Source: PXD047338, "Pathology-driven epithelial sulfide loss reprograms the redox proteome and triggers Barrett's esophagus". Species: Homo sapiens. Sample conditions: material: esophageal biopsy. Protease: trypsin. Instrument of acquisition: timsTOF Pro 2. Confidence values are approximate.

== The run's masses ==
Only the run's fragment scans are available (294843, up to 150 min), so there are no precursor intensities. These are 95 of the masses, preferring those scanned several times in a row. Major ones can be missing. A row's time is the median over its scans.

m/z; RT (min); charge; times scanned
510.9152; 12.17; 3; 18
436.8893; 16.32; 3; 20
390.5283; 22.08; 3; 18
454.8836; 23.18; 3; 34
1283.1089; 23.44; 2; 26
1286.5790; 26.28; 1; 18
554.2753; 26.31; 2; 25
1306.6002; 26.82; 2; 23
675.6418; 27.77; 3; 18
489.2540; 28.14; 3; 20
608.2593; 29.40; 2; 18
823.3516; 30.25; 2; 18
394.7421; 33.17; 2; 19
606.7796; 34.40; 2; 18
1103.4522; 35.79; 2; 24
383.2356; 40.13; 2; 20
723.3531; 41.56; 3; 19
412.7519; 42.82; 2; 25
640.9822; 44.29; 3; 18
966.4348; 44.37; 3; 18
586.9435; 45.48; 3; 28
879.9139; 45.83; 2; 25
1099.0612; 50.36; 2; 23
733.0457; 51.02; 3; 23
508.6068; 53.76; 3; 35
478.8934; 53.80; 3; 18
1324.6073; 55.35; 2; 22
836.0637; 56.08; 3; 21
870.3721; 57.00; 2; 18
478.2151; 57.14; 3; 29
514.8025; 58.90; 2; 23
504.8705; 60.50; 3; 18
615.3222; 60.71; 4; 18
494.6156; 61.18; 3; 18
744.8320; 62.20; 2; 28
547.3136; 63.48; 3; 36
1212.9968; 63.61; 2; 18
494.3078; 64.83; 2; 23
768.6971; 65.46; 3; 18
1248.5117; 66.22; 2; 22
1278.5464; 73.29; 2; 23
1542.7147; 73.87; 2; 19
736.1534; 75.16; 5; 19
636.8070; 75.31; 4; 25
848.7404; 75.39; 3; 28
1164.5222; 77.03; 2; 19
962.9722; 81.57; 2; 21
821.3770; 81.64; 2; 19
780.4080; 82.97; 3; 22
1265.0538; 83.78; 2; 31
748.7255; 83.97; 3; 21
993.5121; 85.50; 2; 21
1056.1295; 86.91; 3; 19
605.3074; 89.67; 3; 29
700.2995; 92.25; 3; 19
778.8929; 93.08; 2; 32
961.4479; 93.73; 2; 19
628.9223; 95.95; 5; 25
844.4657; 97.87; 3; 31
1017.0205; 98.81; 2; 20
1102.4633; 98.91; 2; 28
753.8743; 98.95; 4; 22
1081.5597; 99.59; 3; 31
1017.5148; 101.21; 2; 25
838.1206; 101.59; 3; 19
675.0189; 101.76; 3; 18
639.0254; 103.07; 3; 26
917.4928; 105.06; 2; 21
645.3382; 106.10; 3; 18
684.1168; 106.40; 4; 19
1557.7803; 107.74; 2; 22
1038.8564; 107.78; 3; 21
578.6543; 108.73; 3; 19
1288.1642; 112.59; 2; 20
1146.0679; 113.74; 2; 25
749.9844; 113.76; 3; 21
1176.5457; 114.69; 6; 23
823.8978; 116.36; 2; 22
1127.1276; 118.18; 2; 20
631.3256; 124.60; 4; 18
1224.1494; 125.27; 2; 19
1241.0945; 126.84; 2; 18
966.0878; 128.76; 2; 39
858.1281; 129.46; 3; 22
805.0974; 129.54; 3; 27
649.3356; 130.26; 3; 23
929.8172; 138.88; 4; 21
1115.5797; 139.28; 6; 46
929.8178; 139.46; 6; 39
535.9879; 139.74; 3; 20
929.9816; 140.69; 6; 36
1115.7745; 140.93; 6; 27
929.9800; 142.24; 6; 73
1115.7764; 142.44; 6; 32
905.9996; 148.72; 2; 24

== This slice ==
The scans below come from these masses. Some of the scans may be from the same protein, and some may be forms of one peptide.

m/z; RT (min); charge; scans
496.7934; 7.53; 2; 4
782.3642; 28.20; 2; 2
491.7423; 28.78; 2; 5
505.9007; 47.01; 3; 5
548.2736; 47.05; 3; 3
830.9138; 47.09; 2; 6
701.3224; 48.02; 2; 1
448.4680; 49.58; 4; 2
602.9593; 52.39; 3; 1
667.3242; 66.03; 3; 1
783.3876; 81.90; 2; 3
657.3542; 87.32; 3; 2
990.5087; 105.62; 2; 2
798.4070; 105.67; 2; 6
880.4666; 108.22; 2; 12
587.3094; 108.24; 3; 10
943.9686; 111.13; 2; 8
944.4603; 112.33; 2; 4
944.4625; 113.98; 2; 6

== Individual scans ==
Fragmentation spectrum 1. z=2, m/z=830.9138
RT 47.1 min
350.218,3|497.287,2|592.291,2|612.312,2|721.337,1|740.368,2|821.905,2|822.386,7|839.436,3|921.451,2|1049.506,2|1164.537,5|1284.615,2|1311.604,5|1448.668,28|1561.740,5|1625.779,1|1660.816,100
Annotated peaks: 592.291 y5+, 721.337 y6+ +E, 822.386 y7+ +T, 921.451 y8+ +V, 1049.506 y9+ +Q, 1164.537 y10+ +D, 1311.604 y11+ +F, 1448.668 y12+ +H, 1561.740 y13+ +L, 350.218 b3+ +VLH, 497.287 b4+ +F, 612.312 b5+ +D, 740.368 b6+ +Q, 839.436 b7+ +V, 1284.615 b11+, 821.905 precursor-H2O++, 1660.816 precursor+
Peptide call: VLHFDQVTENTTEK [near certain, 99%]

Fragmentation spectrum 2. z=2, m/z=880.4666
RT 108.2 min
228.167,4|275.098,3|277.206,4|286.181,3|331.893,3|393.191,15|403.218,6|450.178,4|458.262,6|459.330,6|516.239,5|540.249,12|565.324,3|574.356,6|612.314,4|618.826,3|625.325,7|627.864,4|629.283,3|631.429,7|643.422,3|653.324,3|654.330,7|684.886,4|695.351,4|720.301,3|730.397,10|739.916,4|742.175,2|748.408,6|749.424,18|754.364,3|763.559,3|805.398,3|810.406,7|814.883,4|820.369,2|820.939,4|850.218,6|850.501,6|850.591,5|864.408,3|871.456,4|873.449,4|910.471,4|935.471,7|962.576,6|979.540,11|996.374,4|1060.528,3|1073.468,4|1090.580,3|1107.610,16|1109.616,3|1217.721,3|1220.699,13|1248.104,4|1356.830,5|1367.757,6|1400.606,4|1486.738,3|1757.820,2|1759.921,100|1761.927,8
Annotated peaks: 459.330 y4+, 574.356 y5+ +D, 850.501 y7+ +YL, 979.540 y8+ +E, 1107.610 y9+ +Q, 1220.699 y10+ +L, 1367.757 y11+ +F, 748.408 y12++ +Q, 540.249 b4+, 653.324 b5+ +L, 1090.580 y9-NH3+, 820.939 y13-H2O++, 871.456 precursor-H2O++, 1759.921 precursor+
Peptide call: TYQFLQEYLDAIKK [near certain, 99%]

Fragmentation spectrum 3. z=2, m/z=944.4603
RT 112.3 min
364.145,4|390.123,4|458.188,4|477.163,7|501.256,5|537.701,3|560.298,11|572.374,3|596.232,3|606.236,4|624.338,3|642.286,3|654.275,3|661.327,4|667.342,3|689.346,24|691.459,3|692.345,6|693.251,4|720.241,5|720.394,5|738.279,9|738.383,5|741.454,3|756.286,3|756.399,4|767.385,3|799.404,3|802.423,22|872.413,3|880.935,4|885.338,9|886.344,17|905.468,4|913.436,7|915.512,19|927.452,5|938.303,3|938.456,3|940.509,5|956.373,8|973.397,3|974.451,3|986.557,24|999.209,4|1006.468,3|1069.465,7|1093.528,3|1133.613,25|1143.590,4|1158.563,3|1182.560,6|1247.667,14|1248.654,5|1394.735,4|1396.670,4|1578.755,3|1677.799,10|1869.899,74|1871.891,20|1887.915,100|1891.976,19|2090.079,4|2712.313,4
Annotated peaks: 560.298 y5+, 689.346 y6+ +E, 802.423 y7+ +L, 915.512 y8+ +L, 986.557 y9+ +A, 1133.613 y10+ +F, 1247.667 y11+ +N, 624.338 y11++, 1394.735 y12+ +F, 973.397 b8+, 1578.755 y14-H2O+, 390.123 b3-NH3+, 477.163 b4-NH3+, 738.279 b6-NH3+, 885.338 b7-NH3+, 956.373 b8-NH3+, 1069.465 b9-NH3+, 1182.560 b10-NH3+, 1887.915 precursor+
Peptide call: QYN(deam)SFNFALLEDVQAK [near certain, 98%]

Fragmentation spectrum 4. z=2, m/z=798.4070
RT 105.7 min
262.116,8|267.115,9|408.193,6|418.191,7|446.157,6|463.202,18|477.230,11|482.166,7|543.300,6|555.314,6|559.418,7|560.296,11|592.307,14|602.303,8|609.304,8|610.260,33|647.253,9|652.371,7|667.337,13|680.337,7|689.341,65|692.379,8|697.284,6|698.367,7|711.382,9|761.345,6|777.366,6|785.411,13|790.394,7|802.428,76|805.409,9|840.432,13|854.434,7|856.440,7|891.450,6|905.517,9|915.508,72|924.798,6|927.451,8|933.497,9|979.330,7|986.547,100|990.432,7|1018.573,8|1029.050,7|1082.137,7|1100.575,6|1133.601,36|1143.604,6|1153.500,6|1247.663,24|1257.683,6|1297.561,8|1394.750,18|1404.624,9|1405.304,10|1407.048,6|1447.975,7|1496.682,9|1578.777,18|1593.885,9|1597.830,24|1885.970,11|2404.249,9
Against scan 3, the neutral mass is about 292.11 Da lighter. The peaks in common include scan 3's y5+, y6+, y7+, y8+, y9+, y10+, y11+ and y12+.
Annotated peaks: 560.296 y5+, 689.341 y6+ +E, 802.428 y7+ +L, 915.508 y8+ +L, 986.547 y9+ +A, 1133.601 y10+ +F, 1247.663 y11+ +N, 1394.750 y12+ +F, 463.202 b4+, 610.260 b5+ +F, 785.411 y7-NH3+, 777.366 b7-NH3+, 262.116 internal FN
Peptide call: NSFNFALLEDVQAK [near certain, 99%]

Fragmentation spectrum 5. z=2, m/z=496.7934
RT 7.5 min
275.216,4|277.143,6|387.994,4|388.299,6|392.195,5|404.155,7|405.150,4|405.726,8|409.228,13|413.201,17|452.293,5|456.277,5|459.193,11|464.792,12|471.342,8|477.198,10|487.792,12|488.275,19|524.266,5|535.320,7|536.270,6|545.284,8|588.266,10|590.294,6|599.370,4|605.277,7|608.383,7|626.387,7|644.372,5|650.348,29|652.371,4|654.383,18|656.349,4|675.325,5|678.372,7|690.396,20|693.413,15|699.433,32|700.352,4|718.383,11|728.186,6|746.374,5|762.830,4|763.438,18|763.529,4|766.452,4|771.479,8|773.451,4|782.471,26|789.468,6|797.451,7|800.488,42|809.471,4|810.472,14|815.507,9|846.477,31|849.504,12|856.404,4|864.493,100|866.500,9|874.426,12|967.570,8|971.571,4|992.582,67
Annotated peaks: 388.299 y3+ +IKK, 535.320 y4+ +M(ox), 650.348 y5+ +D, 763.438 y6+ +L, 864.493 y7+ +T, 718.383 b6+, 846.477 b7+ +K, 800.488 y7-CH4SO+, 588.266 b5-NH3+, 654.383 b6-CH4SO+, 487.792 precursor-H2O++, 488.275 precursor-NH3++, 992.582 precursor+
Peptide call: KTLDM(ox)IKK [near certain, 99%]

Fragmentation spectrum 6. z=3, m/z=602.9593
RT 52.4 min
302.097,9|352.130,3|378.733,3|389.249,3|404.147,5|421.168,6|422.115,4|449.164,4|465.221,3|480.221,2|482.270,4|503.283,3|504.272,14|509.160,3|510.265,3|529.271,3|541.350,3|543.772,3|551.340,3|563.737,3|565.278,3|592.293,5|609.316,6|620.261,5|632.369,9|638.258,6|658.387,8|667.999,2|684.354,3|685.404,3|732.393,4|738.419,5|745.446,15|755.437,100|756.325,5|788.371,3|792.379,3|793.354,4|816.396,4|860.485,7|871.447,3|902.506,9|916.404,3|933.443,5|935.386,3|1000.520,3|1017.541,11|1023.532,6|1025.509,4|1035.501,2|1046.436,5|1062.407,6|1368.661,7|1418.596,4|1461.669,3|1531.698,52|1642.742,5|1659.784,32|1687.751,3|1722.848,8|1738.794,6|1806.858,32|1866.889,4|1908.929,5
Annotated peaks: 389.249 y3+ +TLR, 504.272 y4+ +D, 632.369 y5+ +K, 745.446 y6+ +L, 860.485 y7+ +D, 1023.532 y8+ +Y, 1368.661 y11+ +EES, 1531.698 y12+ +M(diox), 1659.784 y13+ +K, 1062.407 b8+, 1418.596 b11+ +LKD, 1642.742 y13-NH3+, 1806.858 precursor+
Peptide call: FKM(diox)EESYDLKDTLR [very likely, 90%]

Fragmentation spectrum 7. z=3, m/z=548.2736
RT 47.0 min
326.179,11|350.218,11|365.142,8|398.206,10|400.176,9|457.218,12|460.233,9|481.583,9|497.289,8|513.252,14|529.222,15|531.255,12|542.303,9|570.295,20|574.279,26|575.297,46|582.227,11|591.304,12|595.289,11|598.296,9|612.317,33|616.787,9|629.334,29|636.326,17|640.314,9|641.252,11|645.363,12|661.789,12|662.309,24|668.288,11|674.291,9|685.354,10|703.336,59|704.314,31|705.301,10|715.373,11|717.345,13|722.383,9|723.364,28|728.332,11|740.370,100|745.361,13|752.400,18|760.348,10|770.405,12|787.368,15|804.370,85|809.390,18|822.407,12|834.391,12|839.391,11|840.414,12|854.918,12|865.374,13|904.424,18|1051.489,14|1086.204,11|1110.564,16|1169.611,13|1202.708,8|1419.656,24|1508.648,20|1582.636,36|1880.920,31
Annotated peaks: 460.233 y4+, 574.279 y5+ +N, 703.336 y6+ +E, 804.370 y7+ +T, 350.218 b3+ +VLH, 497.289 b4+ +F, 612.317 b5+ +D, 740.370 b6+ +Q, 822.407 b7-NH3+
Peptide call: VLHFDQVTENT(-h2o)TEK [long shot, 35%] / VLHFDQVTENTT(-h2o)EK [long shot, 35%] / VLHFDQVTENTTE(-h2o)K [long shot, 20%]

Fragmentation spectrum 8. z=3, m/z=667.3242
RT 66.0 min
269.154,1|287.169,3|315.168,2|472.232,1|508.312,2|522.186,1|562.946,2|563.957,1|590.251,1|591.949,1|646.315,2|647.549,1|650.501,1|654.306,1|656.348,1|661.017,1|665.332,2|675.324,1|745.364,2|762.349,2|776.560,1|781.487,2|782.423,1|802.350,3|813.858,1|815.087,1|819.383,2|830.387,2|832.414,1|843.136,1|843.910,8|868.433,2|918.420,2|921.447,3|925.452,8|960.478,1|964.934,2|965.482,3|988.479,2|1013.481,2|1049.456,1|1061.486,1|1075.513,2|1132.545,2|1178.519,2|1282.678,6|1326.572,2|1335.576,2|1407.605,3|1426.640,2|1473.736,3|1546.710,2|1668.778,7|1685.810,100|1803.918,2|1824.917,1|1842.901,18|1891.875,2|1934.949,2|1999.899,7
Annotated peaks: 925.452 y8+, 1685.810 y14+, 315.168 b3+ +INS, 1075.513 b9+, 1668.778 y14-NH3+, 287.169 a3+
Peptide call: INSSWEKETPGERSHSR [long shot, 25%]

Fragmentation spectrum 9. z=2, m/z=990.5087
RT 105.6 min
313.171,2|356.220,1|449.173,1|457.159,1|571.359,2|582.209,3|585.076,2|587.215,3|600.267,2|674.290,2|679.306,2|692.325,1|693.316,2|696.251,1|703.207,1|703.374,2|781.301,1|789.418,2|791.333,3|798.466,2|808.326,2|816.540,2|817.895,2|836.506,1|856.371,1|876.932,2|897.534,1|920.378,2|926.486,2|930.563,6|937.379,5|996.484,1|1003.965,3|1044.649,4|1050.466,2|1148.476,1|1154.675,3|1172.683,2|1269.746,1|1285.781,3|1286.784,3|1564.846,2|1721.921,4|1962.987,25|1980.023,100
Annotated peaks: 930.563 y8+, 1172.683 y10+ +EL, 1285.781 y11+ +L, 1721.921 y15+, 808.326 b7+, 937.379 b8+ +E, 1050.466 b9+ +L, 1154.675 y10-H2O+, 1980.023 precursor+, 1286.784 y11+ isotope
Peptide call: EEASDYLELDTIKNLVK [very likely, 90%]

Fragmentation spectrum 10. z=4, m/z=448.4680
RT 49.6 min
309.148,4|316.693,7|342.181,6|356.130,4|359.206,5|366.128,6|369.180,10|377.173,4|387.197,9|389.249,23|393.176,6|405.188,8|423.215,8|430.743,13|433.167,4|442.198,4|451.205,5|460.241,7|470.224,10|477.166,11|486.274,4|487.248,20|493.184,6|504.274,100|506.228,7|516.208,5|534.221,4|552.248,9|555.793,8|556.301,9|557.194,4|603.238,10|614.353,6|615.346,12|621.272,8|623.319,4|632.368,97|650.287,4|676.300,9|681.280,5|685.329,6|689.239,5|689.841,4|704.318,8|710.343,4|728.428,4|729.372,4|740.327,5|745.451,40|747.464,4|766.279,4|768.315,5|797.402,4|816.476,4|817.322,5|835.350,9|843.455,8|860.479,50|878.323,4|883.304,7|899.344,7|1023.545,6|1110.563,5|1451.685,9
Against scan 6, this peptide measures about 16.01 Da lighter. Shared peaks include that scan's y3+, y4+, y5+, y6+, y7+ and y8+.
Annotated peaks: 389.249 y3+ +TLR, 504.274 y4+ +D, 632.368 y5+ +K, 316.693 y5++, 745.451 y6+ +L, 860.479 y7+ +D, 430.743 y7++, 1023.545 y8+ +Y, 1110.563 y9+ +S, 555.793 y9++, 552.248 b4+, 681.280 b5+ +E, 768.315 b6+ +S, 486.274 y4-H2O+, 487.248 y4-NH3+, 614.353 y5-H2O+, 615.346 y5-NH3+, 728.428 y6-NH3+, 843.455 y7-NH3+, 1451.685 y12-CH4SO+, 359.206 b3-CH4SO+, 405.188 b3-H2O+, 704.318 b6-CH4SO+, 740.327 a6+, 366.128 internal SYD, 534.221 internal KM(ox)EE
Peptide call: FKM(ox)EESYDLKDTLR [near certain, 99%]

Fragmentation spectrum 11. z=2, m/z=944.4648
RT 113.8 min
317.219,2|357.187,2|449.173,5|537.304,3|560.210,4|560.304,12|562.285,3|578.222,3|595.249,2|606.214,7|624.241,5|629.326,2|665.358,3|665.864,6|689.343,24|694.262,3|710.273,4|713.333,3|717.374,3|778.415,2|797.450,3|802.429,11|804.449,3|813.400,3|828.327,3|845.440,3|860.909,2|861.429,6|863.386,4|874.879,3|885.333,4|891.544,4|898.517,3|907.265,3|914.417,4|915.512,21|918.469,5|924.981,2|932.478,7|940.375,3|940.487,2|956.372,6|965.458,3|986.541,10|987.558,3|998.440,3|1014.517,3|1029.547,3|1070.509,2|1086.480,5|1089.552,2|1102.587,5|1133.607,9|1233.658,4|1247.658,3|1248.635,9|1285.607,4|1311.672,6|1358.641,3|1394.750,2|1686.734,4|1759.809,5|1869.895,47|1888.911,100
Same precursor as scan 3, but 2 min later. The peaks in common include scan 3's y5+, y6+, y7+, y8+, y9+, y10+, y11+ and y12+.
Annotated peaks: 560.304 y5+, 689.343 y6+ +E, 802.429 y7+ +L, 915.512 y8+ +L, 986.541 y9+ +A, 1133.607 y10+ +F, 1247.658 y11+ +N, 1394.750 y12+ +F, 1086.480 b9+, 624.241 b5-NH3+, 885.333 b7-NH3+, 956.372 b8-NH3+
Peptide call: QYN(deam)SFNFALLEDVQAK [toss-up, 55%] / QYNSFN(deam)FALLEDVQAK [long shot, 35%] / Q(deam)YNSFNFALLEDVQAK [long shot, 5%]

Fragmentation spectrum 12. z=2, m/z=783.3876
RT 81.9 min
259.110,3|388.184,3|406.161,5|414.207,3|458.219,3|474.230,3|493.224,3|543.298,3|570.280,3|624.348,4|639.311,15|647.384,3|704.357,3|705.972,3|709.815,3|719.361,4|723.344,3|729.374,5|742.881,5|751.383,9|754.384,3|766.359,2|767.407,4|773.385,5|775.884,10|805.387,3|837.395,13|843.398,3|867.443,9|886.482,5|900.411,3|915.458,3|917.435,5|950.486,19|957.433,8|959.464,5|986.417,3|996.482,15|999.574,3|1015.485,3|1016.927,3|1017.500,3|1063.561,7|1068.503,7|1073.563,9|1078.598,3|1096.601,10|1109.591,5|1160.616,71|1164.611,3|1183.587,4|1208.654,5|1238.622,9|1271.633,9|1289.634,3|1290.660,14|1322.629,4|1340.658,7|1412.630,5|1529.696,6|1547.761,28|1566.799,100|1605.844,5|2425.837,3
Annotated peaks: 723.344 y5+, 837.395 y6+ +N, 950.486 y7+ +L, 1063.561 y8+ +L, 1160.616 y9+ +P, 1289.634 y10+ +E, 406.161 b3+ +EFE, 729.374 b6+ +PLL, 886.482 y7-CH4SO+, 1271.633 y10-H2O+, 259.110 b2-H2O+, 751.383 precursor-CH4SO++, 624.348 internal PLLNW
Peptide call: EFEPLLNWM(ox)KDK [near certain, 99%]

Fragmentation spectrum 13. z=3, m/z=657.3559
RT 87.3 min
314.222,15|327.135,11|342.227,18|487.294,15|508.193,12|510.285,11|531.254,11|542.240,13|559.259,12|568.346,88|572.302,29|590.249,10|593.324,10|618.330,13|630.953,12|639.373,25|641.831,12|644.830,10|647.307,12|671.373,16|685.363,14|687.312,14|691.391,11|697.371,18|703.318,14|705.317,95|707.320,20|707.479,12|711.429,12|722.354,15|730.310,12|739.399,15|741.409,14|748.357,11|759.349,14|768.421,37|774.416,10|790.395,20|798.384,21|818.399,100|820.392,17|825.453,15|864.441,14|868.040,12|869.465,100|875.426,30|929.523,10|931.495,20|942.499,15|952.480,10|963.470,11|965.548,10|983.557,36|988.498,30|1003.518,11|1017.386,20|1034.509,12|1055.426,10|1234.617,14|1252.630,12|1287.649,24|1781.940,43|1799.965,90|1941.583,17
Annotated peaks: no assignments
Peptide call: none found

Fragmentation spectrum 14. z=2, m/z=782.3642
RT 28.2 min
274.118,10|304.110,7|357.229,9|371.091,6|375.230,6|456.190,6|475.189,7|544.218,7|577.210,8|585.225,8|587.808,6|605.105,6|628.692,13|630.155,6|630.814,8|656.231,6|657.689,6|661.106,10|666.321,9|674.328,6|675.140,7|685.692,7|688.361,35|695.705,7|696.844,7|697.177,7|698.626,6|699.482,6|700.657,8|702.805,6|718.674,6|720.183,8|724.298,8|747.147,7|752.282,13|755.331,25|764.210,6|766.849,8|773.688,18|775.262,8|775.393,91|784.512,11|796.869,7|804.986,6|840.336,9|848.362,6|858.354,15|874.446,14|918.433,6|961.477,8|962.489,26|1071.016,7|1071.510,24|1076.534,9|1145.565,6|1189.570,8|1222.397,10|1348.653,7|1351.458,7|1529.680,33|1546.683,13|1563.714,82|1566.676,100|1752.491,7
Annotated peaks: 375.230 y3+ +SLR, 688.361 y6+ +PSE, 775.393 y7+ +S, 874.446 y8+ +V, 961.477 y9+ +S, 1189.570 y11+ +NN, 630.814 y12++ +A, 674.328 y13++ +S, 304.110 b3+ +ESS, 357.229 y3-H2O+, 585.225 b6-H2O+, 858.354 b9-H2O+, 1563.714 precursor+
Peptide call: ESSANNSVSPSESLR [near certain, 99%]

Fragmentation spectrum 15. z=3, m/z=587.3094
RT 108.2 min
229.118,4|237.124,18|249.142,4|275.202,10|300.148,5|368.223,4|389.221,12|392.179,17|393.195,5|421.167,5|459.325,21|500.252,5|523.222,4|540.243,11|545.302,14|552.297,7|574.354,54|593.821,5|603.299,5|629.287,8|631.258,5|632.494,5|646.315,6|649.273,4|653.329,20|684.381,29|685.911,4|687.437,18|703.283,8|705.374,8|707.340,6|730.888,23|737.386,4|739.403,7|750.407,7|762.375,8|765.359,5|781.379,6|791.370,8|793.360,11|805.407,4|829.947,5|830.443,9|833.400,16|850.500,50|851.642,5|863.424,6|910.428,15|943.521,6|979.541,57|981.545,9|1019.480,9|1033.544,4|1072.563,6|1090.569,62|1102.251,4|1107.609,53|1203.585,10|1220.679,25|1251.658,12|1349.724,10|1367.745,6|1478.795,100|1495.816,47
The same neutral mass as scan 2, in a different charge state and at about the same time. The peaks in common include that scan's b5+, y4+, y5+, y7+, y8+, y9+, y10+ and y11+.
Annotated peaks: 459.325 y4+, 574.354 y5+ +D, 687.437 y6+ +L, 850.500 y7+ +Y, 979.541 y8+ +E, 1107.609 y9+ +Q, 1220.679 y10+ +L, 1367.745 y11+ +F, 684.381 y11++, 1495.816 y12+ +Q, 829.947 y13++ +Y, 540.243 b4+, 653.329 b5+ +L, 781.379 b6+ +Q, 910.428 b7+ +E, 1090.569 y9-NH3+, 545.302 y9-H2O++, 1349.724 y11-H2O+, 1478.795 y12-NH3+, 739.403 y12-H2O++, 523.222 b4-NH3+, 237.124 a2+, 229.118 internal LD, 392.179 internal YLD, 421.167 internal QEY, 830.443 y13++ isotope
Peptide call: TYQFLQEYLDAIKK [near certain, 99%]

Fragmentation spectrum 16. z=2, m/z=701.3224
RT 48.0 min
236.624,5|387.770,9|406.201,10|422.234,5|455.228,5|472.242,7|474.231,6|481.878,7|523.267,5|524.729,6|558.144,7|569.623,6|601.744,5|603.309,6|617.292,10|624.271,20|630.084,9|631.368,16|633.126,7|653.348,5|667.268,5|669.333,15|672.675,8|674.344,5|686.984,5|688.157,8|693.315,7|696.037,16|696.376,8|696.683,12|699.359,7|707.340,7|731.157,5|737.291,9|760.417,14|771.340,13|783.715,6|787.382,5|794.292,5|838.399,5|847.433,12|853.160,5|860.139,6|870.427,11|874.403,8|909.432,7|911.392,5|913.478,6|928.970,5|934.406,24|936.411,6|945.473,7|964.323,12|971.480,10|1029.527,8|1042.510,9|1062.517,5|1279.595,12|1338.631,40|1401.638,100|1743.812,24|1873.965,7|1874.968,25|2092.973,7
Annotated peaks: 406.201 y4+, 624.271 y6+ +M(ox)A, 771.340 y7+ +F, 934.406 y8+ +Y, 1401.638 precursor+
Peptide call: (pyro)-QDKIYFM(ox)AGSSR [very likely, 90%]

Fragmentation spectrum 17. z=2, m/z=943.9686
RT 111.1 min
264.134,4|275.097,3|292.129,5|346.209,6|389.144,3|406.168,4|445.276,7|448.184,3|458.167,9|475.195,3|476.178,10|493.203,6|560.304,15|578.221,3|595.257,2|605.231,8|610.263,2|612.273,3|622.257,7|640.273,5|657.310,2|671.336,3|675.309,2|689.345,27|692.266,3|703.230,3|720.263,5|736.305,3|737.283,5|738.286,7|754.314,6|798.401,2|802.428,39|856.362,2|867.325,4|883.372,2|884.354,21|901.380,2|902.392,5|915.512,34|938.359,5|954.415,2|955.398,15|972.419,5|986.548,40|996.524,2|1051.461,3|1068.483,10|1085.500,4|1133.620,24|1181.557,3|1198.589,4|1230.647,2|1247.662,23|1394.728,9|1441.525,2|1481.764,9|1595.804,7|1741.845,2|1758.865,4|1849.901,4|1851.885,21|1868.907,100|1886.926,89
Against scan 3, the neutral mass is about 0.98 Da lighter. Shared peaks include scan 3's y5+, y6+, y7+, y8+, y9+, y10+, y11+ and y12+. Shifted by that mass: scan 3's b8+ to 972.419.
Annotated peaks: 346.209 y3+ +QAK, 445.276 y4+ +V, 560.304 y5+ +D, 689.345 y6+ +E, 802.428 y7+ +L, 915.512 y8+ +L, 986.548 y9+ +A, 1133.620 y10+ +F, 1247.662 y11+ +N, 1394.728 y12+ +F, 1481.764 y13+ +S, 1595.804 y14+ +N, 798.401 y14++, 1758.865 y15+ +Y, 292.129 b2+ +QY, 406.168 b3+ +N, 493.203 b4+ +S, 640.273 b5+ +F, 754.314 b6+ +N, 901.380 b7+ +F, 972.419 b8+ +A, 1085.500 b9+ +L, 1198.589 b10+ +L, 671.336 y6-H2O+, 1741.845 y15-NH3+, 389.144 b3-NH3+, 475.195 b4-H2O+, 476.178 b4-NH3+, 622.257 b5-H2O+, 736.305 b6-H2O+, 737.283 b6-NH3+, 883.372 b7-H2O+, 884.354 b7-NH3+, 954.415 b8-H2O+, 955.398 b8-NH3+, 1068.483 b9-NH3+, 1181.557 b10-NH3+, 264.134 a2+, 612.273 a5+, 1886.926 precursor+
Peptide call: QYNSFNFALLEDVQAK [near certain, 99%]

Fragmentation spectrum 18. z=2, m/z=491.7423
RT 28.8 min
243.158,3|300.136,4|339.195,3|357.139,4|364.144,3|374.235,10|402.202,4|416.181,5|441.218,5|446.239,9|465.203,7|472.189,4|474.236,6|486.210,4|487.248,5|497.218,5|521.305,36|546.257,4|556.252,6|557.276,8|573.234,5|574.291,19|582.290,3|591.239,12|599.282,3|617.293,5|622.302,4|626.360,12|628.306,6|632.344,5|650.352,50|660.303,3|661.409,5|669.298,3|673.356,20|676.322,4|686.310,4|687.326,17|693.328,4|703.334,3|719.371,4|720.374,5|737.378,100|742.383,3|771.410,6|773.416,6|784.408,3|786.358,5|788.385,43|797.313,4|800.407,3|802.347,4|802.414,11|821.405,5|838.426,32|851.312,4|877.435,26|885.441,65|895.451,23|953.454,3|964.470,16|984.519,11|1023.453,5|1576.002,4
Annotated peaks: 374.235 y3+ +LNK, 521.305 y4+ +F, 650.352 y5+ +E, 737.378 y6+ +S, 838.426 y7+ +T, 895.451 y8+ +G, 632.344 y5-H2O+, 719.371 y6-H2O+, 821.405 y7-NH3+, 877.435 y8-H2O+, 591.239 b6-H2O+
Peptide call: SGTSEFLNK [near certain, 99%]

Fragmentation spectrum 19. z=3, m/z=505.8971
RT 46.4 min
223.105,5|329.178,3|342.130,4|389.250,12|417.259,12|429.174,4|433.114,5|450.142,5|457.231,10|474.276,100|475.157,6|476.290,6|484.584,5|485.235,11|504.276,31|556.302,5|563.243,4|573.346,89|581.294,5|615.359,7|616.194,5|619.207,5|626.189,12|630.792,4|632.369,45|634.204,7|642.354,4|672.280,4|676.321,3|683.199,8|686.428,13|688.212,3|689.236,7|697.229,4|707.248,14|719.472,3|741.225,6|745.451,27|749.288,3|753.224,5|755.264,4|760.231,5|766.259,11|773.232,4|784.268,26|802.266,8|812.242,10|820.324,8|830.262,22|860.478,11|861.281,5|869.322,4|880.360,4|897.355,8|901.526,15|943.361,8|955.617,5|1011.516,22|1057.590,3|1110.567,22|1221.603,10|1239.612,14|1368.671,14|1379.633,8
Relative to scan 10, the neutral mass is about 275.17 Da lighter. Shared peaks include that scan's y3+, y4+, y5+, y6+, y7+ and y9+.
Annotated peaks: 389.250 y3+ +TLR, 504.276 y4+ +D, 632.369 y5+ +K, 745.451 y6+ +L, 860.478 y7+ +D, 1110.567 y9+ +SY, 1239.612 y10+ +E, 1368.671 y11+ +E, 1221.603 y10-H2O+, 676.321 y11-NH3++, 342.130 b3-CH4SO+, 707.248 b6-CH4SO+, 753.224 b6-H2O+
Peptide call: M(ox)EESYDLKDTLR [very likely, 90%]

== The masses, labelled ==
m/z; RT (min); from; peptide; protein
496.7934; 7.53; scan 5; KTLDM(ox)IKK; HSP90B1 (or a close relative)
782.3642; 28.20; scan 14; ESSANNSVSPSESLR; TLE3
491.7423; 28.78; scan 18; SGTSEFLNK; HSP90B1
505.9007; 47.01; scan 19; M(ox)EESYDLKDTLR; SERPINB4
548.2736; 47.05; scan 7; VLHFDQVTENT(-h2o)TEK (site uncertain); SERPINB4
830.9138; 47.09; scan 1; VLHFDQVTENTTEK; SERPINB4
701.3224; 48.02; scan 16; (pyro)-QDKIYFM(ox)AGSSR; HSP90B1
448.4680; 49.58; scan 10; FKM(ox)EESYDLKDTLR; SERPINB4
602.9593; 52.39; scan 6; FKM(diox)EESYDLKDTLR; SERPINB4
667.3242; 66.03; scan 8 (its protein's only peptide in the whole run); INSSWEKETPGERSHSR (only a guess); CASP8AP2, if the peptide is right (rests on one peptide)
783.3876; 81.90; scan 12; EFEPLLNWM(ox)KDK; HSP90B1
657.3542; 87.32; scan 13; unassigned; -
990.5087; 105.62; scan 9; EEASDYLELDTIKNLVK; HSP90B1
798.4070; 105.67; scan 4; NSFNFALLEDVQAK; SERPINB4
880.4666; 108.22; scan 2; TYQFLQEYLDAIKK; SERPINB4
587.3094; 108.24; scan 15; TYQFLQEYLDAIKK; SERPINB4
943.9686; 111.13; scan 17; QYNSFNFALLEDVQAK; SERPINB4
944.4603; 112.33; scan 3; QYN(deam)SFNFALLEDVQAK; SERPINB4
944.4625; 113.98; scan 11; QYN(deam)SFNFALLEDVQAK (site uncertain); SERPINB4

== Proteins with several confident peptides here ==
- Scans 1, 2, 3, 4, 6, 7, 10, 11, 15, 17 and 19: 6 peptides of Serpin B4 (SERPINB4, P48594). These scans cover residues 56-69, 112-125, 215-230 and 287-300 of its 390 residues.
- Scans 5, 9, 12, 16 and 18: 5 peptides of Endoplasmin (HSP90B1, P14625). These scans cover residues 169-177, 253-269, 467-474, 535-546 and 614-625 of its 803 residues. 1 of the peptides could also come from a close relative.